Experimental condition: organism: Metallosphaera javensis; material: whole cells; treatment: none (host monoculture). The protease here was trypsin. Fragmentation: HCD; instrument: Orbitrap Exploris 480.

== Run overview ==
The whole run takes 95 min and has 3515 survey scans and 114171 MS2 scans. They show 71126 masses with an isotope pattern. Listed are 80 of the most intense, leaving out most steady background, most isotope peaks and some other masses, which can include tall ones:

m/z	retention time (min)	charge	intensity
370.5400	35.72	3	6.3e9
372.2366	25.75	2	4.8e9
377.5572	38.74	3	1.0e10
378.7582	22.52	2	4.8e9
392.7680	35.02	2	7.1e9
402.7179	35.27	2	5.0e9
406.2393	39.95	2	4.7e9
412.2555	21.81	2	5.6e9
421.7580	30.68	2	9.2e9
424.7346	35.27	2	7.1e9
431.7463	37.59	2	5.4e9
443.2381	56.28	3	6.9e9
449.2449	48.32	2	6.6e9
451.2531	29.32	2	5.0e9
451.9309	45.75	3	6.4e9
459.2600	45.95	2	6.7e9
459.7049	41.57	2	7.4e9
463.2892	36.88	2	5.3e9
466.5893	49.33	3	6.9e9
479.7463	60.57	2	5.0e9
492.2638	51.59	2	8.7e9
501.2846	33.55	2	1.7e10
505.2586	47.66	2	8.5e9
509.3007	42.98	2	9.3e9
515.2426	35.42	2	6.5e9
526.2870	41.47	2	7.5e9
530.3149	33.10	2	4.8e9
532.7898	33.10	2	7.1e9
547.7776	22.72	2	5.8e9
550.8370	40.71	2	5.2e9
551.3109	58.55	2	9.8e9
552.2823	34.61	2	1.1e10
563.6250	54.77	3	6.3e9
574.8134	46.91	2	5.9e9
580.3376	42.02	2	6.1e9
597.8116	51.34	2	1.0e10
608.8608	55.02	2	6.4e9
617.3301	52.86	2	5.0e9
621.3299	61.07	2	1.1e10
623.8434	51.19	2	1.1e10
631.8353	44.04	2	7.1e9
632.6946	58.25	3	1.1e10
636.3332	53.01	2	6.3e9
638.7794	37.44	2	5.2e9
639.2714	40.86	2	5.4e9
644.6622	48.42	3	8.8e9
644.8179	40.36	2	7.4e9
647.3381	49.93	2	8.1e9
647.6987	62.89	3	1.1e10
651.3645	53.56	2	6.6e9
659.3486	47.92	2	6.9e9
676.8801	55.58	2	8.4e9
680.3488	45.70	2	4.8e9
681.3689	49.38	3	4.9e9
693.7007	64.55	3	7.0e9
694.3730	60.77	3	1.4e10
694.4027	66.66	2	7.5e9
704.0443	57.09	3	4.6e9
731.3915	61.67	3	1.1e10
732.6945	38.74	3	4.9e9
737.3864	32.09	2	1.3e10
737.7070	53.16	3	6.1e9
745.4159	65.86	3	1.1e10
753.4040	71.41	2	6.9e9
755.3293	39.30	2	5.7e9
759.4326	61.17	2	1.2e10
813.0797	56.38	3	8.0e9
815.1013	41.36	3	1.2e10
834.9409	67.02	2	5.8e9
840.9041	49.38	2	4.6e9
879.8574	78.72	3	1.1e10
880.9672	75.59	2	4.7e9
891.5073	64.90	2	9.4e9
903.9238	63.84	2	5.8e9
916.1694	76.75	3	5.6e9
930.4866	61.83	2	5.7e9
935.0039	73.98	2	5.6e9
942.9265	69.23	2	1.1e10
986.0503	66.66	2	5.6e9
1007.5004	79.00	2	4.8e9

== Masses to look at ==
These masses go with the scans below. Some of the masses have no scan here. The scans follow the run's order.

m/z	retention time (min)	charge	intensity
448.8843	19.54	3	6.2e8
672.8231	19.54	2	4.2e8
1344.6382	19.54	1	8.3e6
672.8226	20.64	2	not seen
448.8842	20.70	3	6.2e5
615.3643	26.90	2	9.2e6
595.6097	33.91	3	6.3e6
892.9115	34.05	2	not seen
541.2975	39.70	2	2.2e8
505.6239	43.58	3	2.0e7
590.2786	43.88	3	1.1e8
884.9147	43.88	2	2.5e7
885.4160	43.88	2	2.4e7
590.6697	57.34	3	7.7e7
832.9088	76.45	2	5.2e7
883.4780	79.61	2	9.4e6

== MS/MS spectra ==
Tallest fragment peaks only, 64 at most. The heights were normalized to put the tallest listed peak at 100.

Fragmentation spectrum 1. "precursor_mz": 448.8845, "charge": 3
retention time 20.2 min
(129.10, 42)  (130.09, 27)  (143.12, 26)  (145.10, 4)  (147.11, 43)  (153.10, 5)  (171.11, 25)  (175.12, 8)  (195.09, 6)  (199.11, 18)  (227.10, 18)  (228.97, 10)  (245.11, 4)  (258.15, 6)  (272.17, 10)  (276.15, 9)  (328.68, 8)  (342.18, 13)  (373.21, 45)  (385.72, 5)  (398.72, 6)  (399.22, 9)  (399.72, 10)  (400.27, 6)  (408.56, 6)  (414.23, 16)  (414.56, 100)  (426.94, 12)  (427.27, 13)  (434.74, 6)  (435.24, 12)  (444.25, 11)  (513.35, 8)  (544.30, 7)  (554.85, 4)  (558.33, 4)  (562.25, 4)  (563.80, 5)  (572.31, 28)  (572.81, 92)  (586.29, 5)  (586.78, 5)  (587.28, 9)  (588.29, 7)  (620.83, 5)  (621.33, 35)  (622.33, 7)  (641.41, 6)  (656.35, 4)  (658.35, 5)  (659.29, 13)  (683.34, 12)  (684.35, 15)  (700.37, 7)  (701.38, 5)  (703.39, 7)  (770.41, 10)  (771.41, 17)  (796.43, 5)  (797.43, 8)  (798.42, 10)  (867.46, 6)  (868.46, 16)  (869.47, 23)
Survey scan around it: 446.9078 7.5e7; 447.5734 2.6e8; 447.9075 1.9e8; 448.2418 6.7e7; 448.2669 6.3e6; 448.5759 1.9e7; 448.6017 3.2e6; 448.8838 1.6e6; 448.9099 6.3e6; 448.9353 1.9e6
Peak annotations: 145.10 is a2; 175.12 is y1; 562.25 is y4; 586.78 is y9^2; 659.29 is y5
Peptide call: TADREIPEEER - 0.90

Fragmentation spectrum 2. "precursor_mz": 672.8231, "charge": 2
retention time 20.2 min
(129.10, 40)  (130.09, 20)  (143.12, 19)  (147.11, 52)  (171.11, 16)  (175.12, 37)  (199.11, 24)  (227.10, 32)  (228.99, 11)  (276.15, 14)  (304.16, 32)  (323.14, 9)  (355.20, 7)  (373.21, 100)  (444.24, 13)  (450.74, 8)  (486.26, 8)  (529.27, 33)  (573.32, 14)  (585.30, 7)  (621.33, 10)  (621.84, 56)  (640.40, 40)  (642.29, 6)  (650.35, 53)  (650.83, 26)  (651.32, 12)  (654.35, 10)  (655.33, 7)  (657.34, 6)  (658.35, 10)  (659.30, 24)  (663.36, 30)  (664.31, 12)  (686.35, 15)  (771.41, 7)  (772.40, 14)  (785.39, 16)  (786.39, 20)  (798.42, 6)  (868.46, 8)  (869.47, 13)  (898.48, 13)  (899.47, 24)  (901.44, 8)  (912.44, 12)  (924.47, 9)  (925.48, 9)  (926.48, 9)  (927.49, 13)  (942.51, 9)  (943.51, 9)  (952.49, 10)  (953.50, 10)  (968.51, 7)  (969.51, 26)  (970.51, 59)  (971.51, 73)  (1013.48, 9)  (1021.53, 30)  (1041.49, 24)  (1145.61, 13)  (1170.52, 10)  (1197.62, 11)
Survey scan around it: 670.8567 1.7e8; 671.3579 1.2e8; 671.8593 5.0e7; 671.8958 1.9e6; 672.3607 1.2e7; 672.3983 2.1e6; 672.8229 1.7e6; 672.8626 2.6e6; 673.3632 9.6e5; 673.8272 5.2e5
Peak annotations: 175.12 is y1; 304.16 is y2; 529.27 is y8^2; 658.35 is a6; 659.30 is y5; 664.31 is p-NH3^2; 686.35 is b6; 901.44 is y7; 912.44 is b8; 1041.49 is b9; 1170.52 is b10
Peptide call: TADREIPEEER - 0.99

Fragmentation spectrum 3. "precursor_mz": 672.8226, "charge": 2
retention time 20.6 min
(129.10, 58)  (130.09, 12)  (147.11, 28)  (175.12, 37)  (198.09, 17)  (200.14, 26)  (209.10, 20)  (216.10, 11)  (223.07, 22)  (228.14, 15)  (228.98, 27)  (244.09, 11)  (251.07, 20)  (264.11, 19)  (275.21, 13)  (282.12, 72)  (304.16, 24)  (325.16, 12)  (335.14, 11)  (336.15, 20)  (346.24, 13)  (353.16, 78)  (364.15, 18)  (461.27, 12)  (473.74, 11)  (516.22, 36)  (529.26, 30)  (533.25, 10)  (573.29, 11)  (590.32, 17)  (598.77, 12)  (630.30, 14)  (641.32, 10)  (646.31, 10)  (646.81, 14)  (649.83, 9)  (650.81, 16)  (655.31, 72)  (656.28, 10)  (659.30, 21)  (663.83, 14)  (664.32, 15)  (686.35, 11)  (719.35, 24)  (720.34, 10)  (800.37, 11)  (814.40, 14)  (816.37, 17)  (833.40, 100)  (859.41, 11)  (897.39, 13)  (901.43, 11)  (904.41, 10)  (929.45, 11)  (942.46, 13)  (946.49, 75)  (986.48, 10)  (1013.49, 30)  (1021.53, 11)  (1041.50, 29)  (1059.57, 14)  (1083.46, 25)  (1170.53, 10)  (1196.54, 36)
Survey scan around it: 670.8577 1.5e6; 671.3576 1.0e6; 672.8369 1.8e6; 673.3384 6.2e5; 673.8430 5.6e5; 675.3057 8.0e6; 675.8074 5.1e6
The same precursor as scan 2 and at about the same time. The peaks in common include scan 2's b6, b9, b10, y1, y2, y5, y7 and y8^2.
Peak annotations: 175.12 is y1; 304.16 is y2; 529.26 is y8^2; 659.30 is y5; 663.83 is p-H2O^2; 664.32 is p-NH3^2; 686.35 is b6; 901.43 is y7; 1013.49 is a9; 1041.50 is b9; 1170.53 is b10
Peptide call: TADREIPEEER - 0.90

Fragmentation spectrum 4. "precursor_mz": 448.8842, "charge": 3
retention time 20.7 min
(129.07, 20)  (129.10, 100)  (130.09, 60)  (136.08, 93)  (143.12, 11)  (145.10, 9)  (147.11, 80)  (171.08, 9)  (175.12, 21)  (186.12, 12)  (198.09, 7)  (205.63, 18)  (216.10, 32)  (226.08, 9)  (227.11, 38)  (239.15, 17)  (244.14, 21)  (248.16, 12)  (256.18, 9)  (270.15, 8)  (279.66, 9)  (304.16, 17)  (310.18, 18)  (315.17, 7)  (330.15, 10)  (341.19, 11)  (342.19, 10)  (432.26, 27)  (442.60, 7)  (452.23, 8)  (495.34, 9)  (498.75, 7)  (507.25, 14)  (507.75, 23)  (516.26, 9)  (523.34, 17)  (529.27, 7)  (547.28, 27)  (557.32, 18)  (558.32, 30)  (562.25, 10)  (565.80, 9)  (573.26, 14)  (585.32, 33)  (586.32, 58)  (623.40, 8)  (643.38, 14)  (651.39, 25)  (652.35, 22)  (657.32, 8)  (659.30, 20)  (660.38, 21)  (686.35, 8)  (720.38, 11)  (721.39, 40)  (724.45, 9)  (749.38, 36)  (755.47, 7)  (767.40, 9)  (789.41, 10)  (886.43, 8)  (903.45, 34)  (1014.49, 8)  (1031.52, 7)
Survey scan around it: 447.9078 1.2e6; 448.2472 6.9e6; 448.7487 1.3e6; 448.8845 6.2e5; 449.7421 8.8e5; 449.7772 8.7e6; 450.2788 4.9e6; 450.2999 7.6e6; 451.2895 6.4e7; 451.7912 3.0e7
Same neutral mass as scan 3, at another charge and at about the same time. The peaks in common include that scan's b6, y1, y2, y5 and y8^2.
Peak annotations: 145.10 is a2; 175.12 is y1; 304.16 is y2; 330.15 is y5^2; 529.27 is y8^2; 562.25 is y4; 573.26 is b5; 659.30 is y5; 686.35 is b6
Peptide call: TADREIPEEER - 0.90

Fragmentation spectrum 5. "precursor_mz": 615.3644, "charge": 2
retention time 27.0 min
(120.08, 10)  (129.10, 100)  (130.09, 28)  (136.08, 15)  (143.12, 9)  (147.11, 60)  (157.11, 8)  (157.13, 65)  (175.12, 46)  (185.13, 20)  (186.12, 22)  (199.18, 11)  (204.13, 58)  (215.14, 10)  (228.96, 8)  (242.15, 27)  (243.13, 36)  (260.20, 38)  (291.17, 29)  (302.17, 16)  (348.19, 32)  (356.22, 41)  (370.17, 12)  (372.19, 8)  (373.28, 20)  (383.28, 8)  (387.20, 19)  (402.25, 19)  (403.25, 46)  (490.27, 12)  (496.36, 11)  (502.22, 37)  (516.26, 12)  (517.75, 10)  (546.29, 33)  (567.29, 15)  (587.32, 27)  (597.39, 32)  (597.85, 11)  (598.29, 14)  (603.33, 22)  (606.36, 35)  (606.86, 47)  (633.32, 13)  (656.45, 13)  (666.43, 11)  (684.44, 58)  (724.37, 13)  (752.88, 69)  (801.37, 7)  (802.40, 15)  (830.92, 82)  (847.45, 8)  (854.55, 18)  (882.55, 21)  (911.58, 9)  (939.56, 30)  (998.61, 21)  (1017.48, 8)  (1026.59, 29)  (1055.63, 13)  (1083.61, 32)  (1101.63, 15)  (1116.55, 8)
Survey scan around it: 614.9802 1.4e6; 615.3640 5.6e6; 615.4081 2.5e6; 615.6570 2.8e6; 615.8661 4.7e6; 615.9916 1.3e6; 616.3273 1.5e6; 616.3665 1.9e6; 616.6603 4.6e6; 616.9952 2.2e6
Peak annotations: 129.10 is y1-H2O; 130.09 is y1-NH3; 147.11 is y1; 186.12 is y2-H2O; 204.13 is y2; 291.17 is y3; 302.17 is internal LTS; 348.19 is y4; 383.28 is b3; 496.36 is b4; 546.29 is y6; 606.36 is p-H2O^2; 606.86 is p-NH3^2; 633.32 is y7; 656.45 is a6; 666.43 is b6-H2O; 684.44 is b6; 847.45 is y9; 854.55 is a8; 882.55 is b8; 939.56 is b9; 998.61 is a10; 1026.59 is b10; 1083.61 is b11
Peptide call: RLLLTSPTGSGK - 0.99

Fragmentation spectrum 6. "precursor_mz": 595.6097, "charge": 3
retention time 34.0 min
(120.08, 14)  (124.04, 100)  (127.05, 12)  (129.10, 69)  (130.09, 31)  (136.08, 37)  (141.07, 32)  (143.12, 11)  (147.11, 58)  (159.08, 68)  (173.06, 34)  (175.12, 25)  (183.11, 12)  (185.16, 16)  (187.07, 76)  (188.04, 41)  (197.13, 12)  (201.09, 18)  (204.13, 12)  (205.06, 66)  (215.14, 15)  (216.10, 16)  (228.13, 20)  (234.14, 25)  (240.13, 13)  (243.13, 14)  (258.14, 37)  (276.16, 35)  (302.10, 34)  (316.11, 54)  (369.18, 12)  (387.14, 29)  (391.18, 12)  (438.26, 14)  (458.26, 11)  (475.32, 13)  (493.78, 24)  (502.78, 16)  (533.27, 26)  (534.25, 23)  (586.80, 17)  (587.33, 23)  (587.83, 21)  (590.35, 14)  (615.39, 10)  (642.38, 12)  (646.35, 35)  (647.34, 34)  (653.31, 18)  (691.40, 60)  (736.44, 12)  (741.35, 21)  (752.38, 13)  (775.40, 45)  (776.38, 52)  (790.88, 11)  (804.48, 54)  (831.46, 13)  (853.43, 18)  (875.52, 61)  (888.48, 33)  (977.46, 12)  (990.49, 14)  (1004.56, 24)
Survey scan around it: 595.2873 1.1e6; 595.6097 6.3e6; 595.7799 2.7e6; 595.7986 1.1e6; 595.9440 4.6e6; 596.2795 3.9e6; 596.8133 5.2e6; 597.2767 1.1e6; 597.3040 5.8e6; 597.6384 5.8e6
Peak annotations: 120.08 is immonium F; 129.10 is y1-H2O; 130.09 is y1-NH3; 136.08 is immonium Y; 141.07 is b2-CH4SO; 147.11 is y1; 205.06 is b2; 240.13 is b3-CH4SO; 258.14 is y2-H2O; 276.16 is y2; 391.18 is y3; 653.31 is y5; 741.35 is y12^2; 752.38 is y6; 790.88 is y13^2; 853.43 is y7; 990.49 is y8
Peptide call: GM[+15.9949]VSQFEHTVYVDEK - 0.99

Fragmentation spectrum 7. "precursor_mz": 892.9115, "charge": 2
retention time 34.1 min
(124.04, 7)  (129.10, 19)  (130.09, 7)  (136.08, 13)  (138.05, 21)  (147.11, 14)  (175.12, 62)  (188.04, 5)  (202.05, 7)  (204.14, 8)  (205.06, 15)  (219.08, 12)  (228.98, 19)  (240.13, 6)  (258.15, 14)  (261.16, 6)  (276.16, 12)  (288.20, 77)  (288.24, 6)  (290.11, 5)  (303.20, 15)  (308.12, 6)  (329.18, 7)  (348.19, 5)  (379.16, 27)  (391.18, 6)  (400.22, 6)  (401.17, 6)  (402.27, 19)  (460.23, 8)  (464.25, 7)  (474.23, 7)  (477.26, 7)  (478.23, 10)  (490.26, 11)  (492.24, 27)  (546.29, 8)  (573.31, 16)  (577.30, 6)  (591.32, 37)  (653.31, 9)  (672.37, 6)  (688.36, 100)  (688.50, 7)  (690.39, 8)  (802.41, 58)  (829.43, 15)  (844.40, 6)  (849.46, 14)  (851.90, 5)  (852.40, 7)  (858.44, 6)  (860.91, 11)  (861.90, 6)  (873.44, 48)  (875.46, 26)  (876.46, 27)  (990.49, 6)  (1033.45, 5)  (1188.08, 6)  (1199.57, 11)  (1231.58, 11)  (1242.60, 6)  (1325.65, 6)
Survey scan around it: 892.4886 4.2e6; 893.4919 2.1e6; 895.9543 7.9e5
The same neutral mass as scan 6, in a different charge state and at about the same time. The peaks in common include scan 6's b2, y1, y2, y3, y5 and y8.
Peak annotations: 129.10 is y1-H2O; 130.09 is y1-NH3; 136.08 is immonium Y; 147.11 is y1; 205.06 is b2; 240.13 is b3-CH4SO; 258.15 is y2-H2O; 276.16 is y2; 391.18 is y3; 653.31 is y5; 860.91 is p-CH4SO^2; 990.49 is y8; 1033.45 is b9; 1231.58 is b11-CH4SO
Peptide call: GM[+15.9949]VSQFEHTVYVDEK - 0.90

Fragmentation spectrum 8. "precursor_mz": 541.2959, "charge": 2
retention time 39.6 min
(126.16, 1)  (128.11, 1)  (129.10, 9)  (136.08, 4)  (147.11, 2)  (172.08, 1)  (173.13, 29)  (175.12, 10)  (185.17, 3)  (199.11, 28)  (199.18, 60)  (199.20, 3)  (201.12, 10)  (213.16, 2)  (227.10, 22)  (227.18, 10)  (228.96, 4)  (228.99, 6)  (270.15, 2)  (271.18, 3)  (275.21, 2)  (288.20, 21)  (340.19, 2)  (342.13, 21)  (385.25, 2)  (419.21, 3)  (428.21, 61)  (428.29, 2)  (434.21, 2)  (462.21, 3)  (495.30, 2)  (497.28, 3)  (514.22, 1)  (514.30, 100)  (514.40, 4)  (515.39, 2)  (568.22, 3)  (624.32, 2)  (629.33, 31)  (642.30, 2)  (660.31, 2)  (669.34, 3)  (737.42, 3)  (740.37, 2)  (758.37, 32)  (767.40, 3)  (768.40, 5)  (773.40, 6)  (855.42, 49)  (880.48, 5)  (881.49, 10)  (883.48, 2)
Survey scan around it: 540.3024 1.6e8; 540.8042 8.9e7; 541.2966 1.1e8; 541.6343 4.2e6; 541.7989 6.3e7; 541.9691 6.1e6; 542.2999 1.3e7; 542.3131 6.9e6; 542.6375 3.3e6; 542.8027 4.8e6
Peak annotations: 175.12 is y1; 199.11 is internal PE-CO; 199.18 is a2; 227.10 is internal PE; 227.18 is b2; 271.18 is y2-NH3; 288.20 is y2; 340.19 is internal IPE; 342.13 is internal PED; 419.21 is y7-H2O^2; 428.21 is y7^2; 497.28 is y4-NH3; 514.30 is y4; 568.22 is internal PEDPE; 629.33 is y5; 758.37 is y6; 855.42 is y7
Peptide call: LIPEDPELR - 0.90

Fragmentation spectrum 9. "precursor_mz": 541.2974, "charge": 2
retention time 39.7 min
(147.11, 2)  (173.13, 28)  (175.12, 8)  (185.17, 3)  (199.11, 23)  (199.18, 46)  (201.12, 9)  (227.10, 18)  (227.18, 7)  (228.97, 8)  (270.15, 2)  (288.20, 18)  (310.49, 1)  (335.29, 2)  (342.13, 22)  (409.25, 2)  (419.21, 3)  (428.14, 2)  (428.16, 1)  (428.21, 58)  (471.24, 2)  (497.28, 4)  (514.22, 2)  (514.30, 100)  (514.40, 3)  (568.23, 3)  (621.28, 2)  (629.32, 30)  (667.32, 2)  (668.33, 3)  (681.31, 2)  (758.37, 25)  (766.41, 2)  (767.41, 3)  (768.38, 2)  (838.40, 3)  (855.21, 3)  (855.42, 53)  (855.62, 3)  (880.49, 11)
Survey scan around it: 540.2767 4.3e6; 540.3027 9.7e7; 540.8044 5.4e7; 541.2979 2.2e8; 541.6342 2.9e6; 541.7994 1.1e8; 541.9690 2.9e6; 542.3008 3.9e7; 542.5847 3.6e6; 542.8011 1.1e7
The same precursor as scan 8 and at about the same time. Recurring here: scan 8's b2, y1, y2, y4, y5, y6, y7 and y7^2.
Peak annotations: 175.12 is y1; 199.11 is internal PE-CO; 199.18 is a2; 227.10 is internal PE; 227.18 is b2; 288.20 is y2; 342.13 is internal PED; 419.21 is y7-H2O^2; 428.21 is y7^2; 497.28 is y4-NH3; 514.30 is y4; 568.23 is internal PEDPE; 629.32 is y5; 681.31 is internal PEDPEL; 758.37 is y6; 838.40 is y7-NH3; 855.42 is y7
Peptide call: LIPEDPELR - 0.95

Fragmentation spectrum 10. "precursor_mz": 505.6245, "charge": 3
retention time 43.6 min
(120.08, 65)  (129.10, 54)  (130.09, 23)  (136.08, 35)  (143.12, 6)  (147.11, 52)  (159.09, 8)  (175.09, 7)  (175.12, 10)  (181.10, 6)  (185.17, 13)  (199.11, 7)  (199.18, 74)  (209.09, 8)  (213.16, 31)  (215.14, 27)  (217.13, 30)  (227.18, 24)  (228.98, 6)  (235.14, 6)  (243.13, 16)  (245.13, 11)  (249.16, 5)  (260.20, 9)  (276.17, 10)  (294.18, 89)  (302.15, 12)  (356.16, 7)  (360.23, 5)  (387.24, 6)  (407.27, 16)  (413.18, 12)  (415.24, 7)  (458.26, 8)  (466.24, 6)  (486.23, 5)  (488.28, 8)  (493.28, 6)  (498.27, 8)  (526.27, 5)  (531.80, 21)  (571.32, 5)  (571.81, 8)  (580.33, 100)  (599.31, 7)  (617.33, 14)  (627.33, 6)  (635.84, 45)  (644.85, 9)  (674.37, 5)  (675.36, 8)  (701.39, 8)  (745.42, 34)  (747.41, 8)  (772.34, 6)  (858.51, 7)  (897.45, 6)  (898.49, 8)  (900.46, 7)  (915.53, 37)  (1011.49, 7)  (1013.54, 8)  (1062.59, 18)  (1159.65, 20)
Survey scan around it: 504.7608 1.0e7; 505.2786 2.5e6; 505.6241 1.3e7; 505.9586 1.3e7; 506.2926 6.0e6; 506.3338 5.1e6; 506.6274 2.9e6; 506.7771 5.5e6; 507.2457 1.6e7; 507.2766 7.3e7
Peak annotations: 120.08 is immonium F; 129.10 is y1-H2O; 130.09 is y1-NH3; 147.11 is y1; 199.18 is a2; 215.14 is internal LE-CO; 217.13 is internal PF-CO; 227.18 is b2; 243.13 is internal LE; 245.13 is internal PF; 260.20 is y2; 302.15 is internal PFG; 458.26 is y8^2; 488.28 is y4; 531.80 is y9^2; 571.32 is b10^2; 571.81 is y10-NH3^2; 580.33 is y10^2; 599.31 is y5-H2O; 617.33 is y5; 635.84 is y11-H2O^2; 644.85 is y11^2; 701.39 is y12^2; 858.51 is y7; 898.49 is y8-NH3; 915.53 is y8; 1062.59 is y9; 1159.65 is y10
Peptide call: ILEPFGVK[+14.0157]ENNLK - 0.35

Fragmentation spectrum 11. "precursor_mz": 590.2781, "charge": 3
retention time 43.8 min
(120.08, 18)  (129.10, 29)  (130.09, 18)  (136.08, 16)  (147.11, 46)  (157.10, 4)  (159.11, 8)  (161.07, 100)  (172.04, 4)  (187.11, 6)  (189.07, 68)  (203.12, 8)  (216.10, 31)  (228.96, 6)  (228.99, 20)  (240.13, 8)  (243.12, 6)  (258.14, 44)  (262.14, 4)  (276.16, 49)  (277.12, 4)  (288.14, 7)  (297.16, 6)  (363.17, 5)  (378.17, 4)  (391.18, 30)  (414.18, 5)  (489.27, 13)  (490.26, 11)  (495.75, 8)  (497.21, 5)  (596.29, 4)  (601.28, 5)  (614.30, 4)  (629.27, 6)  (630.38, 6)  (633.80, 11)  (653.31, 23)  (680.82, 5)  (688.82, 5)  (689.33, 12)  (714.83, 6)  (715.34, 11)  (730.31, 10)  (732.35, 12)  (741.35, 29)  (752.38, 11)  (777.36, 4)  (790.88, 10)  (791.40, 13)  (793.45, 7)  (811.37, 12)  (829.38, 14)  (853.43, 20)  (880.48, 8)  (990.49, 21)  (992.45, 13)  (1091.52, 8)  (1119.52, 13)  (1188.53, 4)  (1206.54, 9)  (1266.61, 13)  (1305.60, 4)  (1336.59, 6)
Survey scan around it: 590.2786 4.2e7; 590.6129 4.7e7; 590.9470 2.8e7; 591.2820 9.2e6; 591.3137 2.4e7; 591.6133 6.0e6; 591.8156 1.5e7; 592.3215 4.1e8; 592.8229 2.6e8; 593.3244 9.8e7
Against scan 6, this peptide measures about 15.99 Da lighter. Shared peaks include scan 6's y2, y3, y5, y6, y7, y8, y12^2 and y13^2. Shifted by that mass: that scan's b2 to 189.07.
Peak annotations: 120.08 is immonium F; 129.10 is y1-H2O; 130.09 is y1-NH3; 136.08 is immonium Y; 147.11 is y1; 159.11 is internal VS-CO; 161.07 is a2; 187.11 is internal VS; 189.07 is b2; 216.10 is internal SQ; 258.14 is y2-H2O; 276.16 is y2; 277.12 is internal FE; 288.14 is b3; 363.17 is internal SQF; 378.17 is internal YVD; 391.18 is y3; 414.18 is internal FEH; 490.26 is y4; 495.75 is y8^2; 633.80 is y10^2; 653.31 is y5; 680.82 is b12-H2O^2; 688.82 is y11-H2O^2; 689.33 is y11-NH3^2; 732.35 is y12-H2O^2; 741.35 is y12^2; 752.38 is y6; 790.88 is y13^2; 853.43 is y7; 990.49 is y8; 1119.52 is y9; 1266.61 is y10
Peptide call: GMVSQFEHTVYVDEK - 0.99

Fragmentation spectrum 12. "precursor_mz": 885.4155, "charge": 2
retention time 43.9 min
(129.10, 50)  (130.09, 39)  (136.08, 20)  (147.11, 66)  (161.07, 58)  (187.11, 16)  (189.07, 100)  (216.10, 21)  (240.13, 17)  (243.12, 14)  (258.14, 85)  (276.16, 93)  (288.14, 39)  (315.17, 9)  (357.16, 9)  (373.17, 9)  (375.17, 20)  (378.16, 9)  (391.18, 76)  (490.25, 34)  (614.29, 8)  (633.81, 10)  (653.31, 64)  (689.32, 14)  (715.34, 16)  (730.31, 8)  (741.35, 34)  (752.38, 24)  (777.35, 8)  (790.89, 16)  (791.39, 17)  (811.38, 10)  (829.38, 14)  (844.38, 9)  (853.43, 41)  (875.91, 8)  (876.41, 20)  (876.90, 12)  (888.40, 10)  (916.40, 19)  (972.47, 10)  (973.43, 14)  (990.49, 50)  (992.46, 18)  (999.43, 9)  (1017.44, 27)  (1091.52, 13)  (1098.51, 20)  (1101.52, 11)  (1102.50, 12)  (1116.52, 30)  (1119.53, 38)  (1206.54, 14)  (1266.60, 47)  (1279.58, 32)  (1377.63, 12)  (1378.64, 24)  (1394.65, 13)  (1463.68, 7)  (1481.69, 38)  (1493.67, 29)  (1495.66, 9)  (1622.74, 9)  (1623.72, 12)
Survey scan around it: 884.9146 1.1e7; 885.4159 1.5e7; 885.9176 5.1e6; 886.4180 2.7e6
Peak annotations: 129.10 is y1-H2O; 130.09 is y1-NH3; 136.08 is immonium Y; 147.11 is y1; 161.07 is a2; 187.11 is internal VS; 189.07 is b2; 216.10 is internal SQ; 258.14 is y2-H2O; 276.16 is y2; 288.14 is b3; 315.17 is internal VSQ; 357.16 is b4-H2O; 373.17 is y3-H2O; 375.17 is b4; 378.16 is internal YVD; 391.18 is y3; 490.25 is y4; 653.31 is y5; 689.32 is y11-NH3^2; 741.35 is y12^2; 752.38 is y6; 790.89 is y13^2; 791.39 is y13^2 M+1; 853.43 is y7; 875.91 is p-H2O^2; 876.41 is p-H2O^2 M+1; 888.40 is a8; 916.40 is b8; 972.47 is y8-H2O; 990.49 is y8; 999.43 is b9-H2O; 1017.44 is b9; 1098.51 is b10-H2O; 1101.52 is y9-H2O; 1102.50 is y9-NH3; 1116.52 is b10; 1119.53 is y9; 1266.60 is y10; 1279.58 is b11; 1377.63 is y11-NH3; 1378.64 is b12; 1394.65 is y11; 1463.68 is y12-H2O; 1481.69 is y12; 1493.67 is b13
Peptide call: GMVSQFEHTVYVDEK with an M+1 precursor - 0.99

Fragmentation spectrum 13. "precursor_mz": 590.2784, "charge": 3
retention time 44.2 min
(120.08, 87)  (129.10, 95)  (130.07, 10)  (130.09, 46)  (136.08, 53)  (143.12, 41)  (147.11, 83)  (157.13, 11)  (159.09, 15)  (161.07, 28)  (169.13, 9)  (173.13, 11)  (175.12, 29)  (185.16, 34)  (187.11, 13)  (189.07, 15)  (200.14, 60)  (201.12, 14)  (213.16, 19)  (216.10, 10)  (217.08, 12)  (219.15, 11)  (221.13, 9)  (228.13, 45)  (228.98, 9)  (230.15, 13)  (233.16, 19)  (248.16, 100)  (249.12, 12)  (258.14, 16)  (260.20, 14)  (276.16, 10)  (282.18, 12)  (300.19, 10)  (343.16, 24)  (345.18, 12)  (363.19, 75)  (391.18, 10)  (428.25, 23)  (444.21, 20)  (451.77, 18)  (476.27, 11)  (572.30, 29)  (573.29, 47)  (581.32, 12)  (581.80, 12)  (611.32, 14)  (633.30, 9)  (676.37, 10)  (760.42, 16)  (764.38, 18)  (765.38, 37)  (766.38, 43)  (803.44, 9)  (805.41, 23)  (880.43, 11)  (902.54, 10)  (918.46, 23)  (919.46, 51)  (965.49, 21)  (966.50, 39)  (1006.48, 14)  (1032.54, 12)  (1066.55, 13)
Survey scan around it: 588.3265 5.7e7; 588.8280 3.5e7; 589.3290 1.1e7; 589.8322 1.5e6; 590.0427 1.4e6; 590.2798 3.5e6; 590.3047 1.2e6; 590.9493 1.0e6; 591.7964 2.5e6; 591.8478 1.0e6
Same precursor as scan 11 and at about the same time. Shared peaks include scan 11's b2, y1, y2 and y3.
Peak annotations: 120.08 is immonium F; 129.10 is y1-H2O; 130.07 is y2-NH3^2; 130.09 is y1-NH3; 136.08 is immonium Y; 147.11 is y1; 161.07 is a2; 189.07 is b2; 258.14 is y2-H2O; 276.16 is y2; 391.18 is y3
Peptide call: GMVSQFEHTVYVDEK - 0.90

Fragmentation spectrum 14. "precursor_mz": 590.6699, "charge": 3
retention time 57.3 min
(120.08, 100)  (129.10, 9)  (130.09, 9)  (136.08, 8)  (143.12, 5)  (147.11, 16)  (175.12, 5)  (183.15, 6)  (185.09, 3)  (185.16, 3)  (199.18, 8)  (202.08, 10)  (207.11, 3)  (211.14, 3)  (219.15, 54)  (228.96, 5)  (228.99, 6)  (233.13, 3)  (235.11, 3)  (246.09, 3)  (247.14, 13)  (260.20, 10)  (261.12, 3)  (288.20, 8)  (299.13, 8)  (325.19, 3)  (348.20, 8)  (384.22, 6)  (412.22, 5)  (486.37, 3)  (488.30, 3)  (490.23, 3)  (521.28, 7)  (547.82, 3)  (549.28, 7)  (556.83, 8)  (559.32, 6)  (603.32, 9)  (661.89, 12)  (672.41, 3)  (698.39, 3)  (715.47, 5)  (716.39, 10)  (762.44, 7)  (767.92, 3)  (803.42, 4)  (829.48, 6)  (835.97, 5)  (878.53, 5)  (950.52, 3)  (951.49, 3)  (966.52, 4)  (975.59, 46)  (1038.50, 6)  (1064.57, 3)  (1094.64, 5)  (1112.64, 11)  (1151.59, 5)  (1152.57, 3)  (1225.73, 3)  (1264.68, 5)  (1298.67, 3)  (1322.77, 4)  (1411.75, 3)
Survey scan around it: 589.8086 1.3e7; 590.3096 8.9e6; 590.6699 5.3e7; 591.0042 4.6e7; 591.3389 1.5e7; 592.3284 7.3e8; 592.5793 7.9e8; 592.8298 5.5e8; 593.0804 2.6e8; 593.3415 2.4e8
Peak annotations: 120.08 is immonium F; 129.10 is y1-H2O; 130.09 is y1-NH3; 136.08 is immonium Y; 147.11 is y1; 183.15 is internal PL-CO; 202.08 is internal SN; 211.14 is internal PL; 219.15 is a2; 233.13 is internal PY-CO; 247.14 is b2; 260.20 is y2; 261.12 is internal PY; 299.13 is internal SNP; 325.19 is internal NPL; 348.20 is internal PLH; 412.22 is internal SNPL; 486.37 is y4; 488.30 is y8^2; 490.23 is internal PYTQ; 547.82 is y9-H2O^2; 556.83 is y9^2; 603.32 is internal PYTQL; 661.89 is y11^2; 715.47 is y6; 762.44 is y13^2; 835.97 is y14^2; 878.53 is y7; 975.59 is y8; 1038.50 is b9-NH3; 1094.64 is y9-H2O; 1112.64 is y9; 1225.73 is y10; 1322.77 is y11
Peptide call: VFSNPLHPYTQLLIK - 0.99

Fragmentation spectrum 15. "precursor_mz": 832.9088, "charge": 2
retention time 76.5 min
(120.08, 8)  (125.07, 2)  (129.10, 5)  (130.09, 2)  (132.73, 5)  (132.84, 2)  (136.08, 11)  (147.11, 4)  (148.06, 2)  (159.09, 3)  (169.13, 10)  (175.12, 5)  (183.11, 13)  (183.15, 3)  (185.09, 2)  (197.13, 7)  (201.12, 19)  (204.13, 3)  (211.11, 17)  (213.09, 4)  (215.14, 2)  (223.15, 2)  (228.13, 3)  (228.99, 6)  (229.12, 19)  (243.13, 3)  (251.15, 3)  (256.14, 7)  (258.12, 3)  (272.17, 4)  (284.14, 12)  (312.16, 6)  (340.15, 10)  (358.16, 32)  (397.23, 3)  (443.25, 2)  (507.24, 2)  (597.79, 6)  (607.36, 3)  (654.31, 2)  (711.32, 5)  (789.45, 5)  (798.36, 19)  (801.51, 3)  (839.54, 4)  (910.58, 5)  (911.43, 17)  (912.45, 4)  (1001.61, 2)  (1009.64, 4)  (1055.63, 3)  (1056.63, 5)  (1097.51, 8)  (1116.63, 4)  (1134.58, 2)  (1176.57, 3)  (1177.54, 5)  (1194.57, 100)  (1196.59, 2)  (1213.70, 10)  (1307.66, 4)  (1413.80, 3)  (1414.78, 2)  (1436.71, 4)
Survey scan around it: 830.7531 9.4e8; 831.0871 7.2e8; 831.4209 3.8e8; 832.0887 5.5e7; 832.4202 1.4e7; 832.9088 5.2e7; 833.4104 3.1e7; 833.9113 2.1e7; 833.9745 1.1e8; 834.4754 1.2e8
Peak annotations: 120.08 is immonium F; 159.09 is immonium W; 175.12 is y1; 201.12 is a2; 211.11 is b2-H2O; 215.14 is internal EI-CO; 229.12 is b2; 243.13 is internal EI; 256.14 is internal PW-CO; 284.14 is internal PW; 340.15 is b3-H2O; 358.16 is b3; 397.23 is internal IPW; 507.24 is y4; 597.79 is y10^2; 654.31 is y5; 711.32 is y6; 798.36 is y7; 911.43 is y8; 1097.51 is y9; 1176.57 is y10-H2O; 1177.54 is y10-NH3; 1194.57 is y10; 1307.66 is y11; 1436.71 is y12
Peptide call: EVEIPWLSGFMNSR - 0.99

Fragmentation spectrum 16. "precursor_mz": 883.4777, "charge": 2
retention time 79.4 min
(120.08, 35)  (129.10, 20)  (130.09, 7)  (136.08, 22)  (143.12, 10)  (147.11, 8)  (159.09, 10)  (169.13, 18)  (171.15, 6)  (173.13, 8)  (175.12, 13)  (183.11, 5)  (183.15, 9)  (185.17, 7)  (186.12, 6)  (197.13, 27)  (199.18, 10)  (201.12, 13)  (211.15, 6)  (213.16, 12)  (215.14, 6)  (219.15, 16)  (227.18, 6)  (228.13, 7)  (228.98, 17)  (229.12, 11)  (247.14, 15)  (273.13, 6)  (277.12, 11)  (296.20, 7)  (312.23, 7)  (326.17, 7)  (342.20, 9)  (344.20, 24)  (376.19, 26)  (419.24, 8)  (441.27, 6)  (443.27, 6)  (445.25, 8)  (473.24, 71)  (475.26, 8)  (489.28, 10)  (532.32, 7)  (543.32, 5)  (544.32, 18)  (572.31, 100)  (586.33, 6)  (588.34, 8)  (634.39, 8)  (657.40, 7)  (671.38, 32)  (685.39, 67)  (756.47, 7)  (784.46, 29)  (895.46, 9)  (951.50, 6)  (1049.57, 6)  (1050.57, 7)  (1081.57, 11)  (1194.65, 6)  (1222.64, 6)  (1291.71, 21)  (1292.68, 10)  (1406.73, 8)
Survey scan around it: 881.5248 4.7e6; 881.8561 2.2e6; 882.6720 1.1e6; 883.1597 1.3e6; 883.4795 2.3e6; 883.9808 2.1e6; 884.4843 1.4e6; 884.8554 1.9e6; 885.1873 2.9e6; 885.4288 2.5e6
Peak annotations: 120.08 is immonium F; 175.12 is y1; 219.15 is a2; 247.14 is b2; 326.17 is internal IDP; 376.19 is internal FID; 419.24 is y3; 473.24 is internal FIDP; 475.26 is b4; 532.32 is y4; 544.32 is a5; 572.31 is b5; 657.40 is a6; 685.39 is b6; 895.46 is y7; 1081.57 is y9; 1194.65 is y10; 1291.71 is y11; 1406.73 is y12
Peptide call: VFIDPLSVFTDIPFR - 0.99

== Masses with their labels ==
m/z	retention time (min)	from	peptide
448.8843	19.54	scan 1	TADREIPEEER
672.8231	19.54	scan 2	TADREIPEEER
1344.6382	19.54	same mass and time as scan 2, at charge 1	TADREIPEEER
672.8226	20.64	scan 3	TADREIPEEER
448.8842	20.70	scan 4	TADREIPEEER
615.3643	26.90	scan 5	RLLLTSPTGSGK
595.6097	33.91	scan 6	GM[+15.9949]VSQFEHTVYVDEK
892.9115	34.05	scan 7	GM[+15.9949]VSQFEHTVYVDEK
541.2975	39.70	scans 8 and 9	LIPEDPELR
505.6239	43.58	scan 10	ILEPFGVK[+14.0157]ENNLK (only a guess)
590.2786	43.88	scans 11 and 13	GMVSQFEHTVYVDEK
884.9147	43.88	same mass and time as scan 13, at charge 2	GMVSQFEHTVYVDEK
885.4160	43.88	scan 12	GMVSQFEHTVYVDEK with an M+1 precursor
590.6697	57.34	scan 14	VFSNPLHPYTQLLIK
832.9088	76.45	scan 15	EVEIPWLSGFMNSR
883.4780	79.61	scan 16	VFIDPLSVFTDIPFR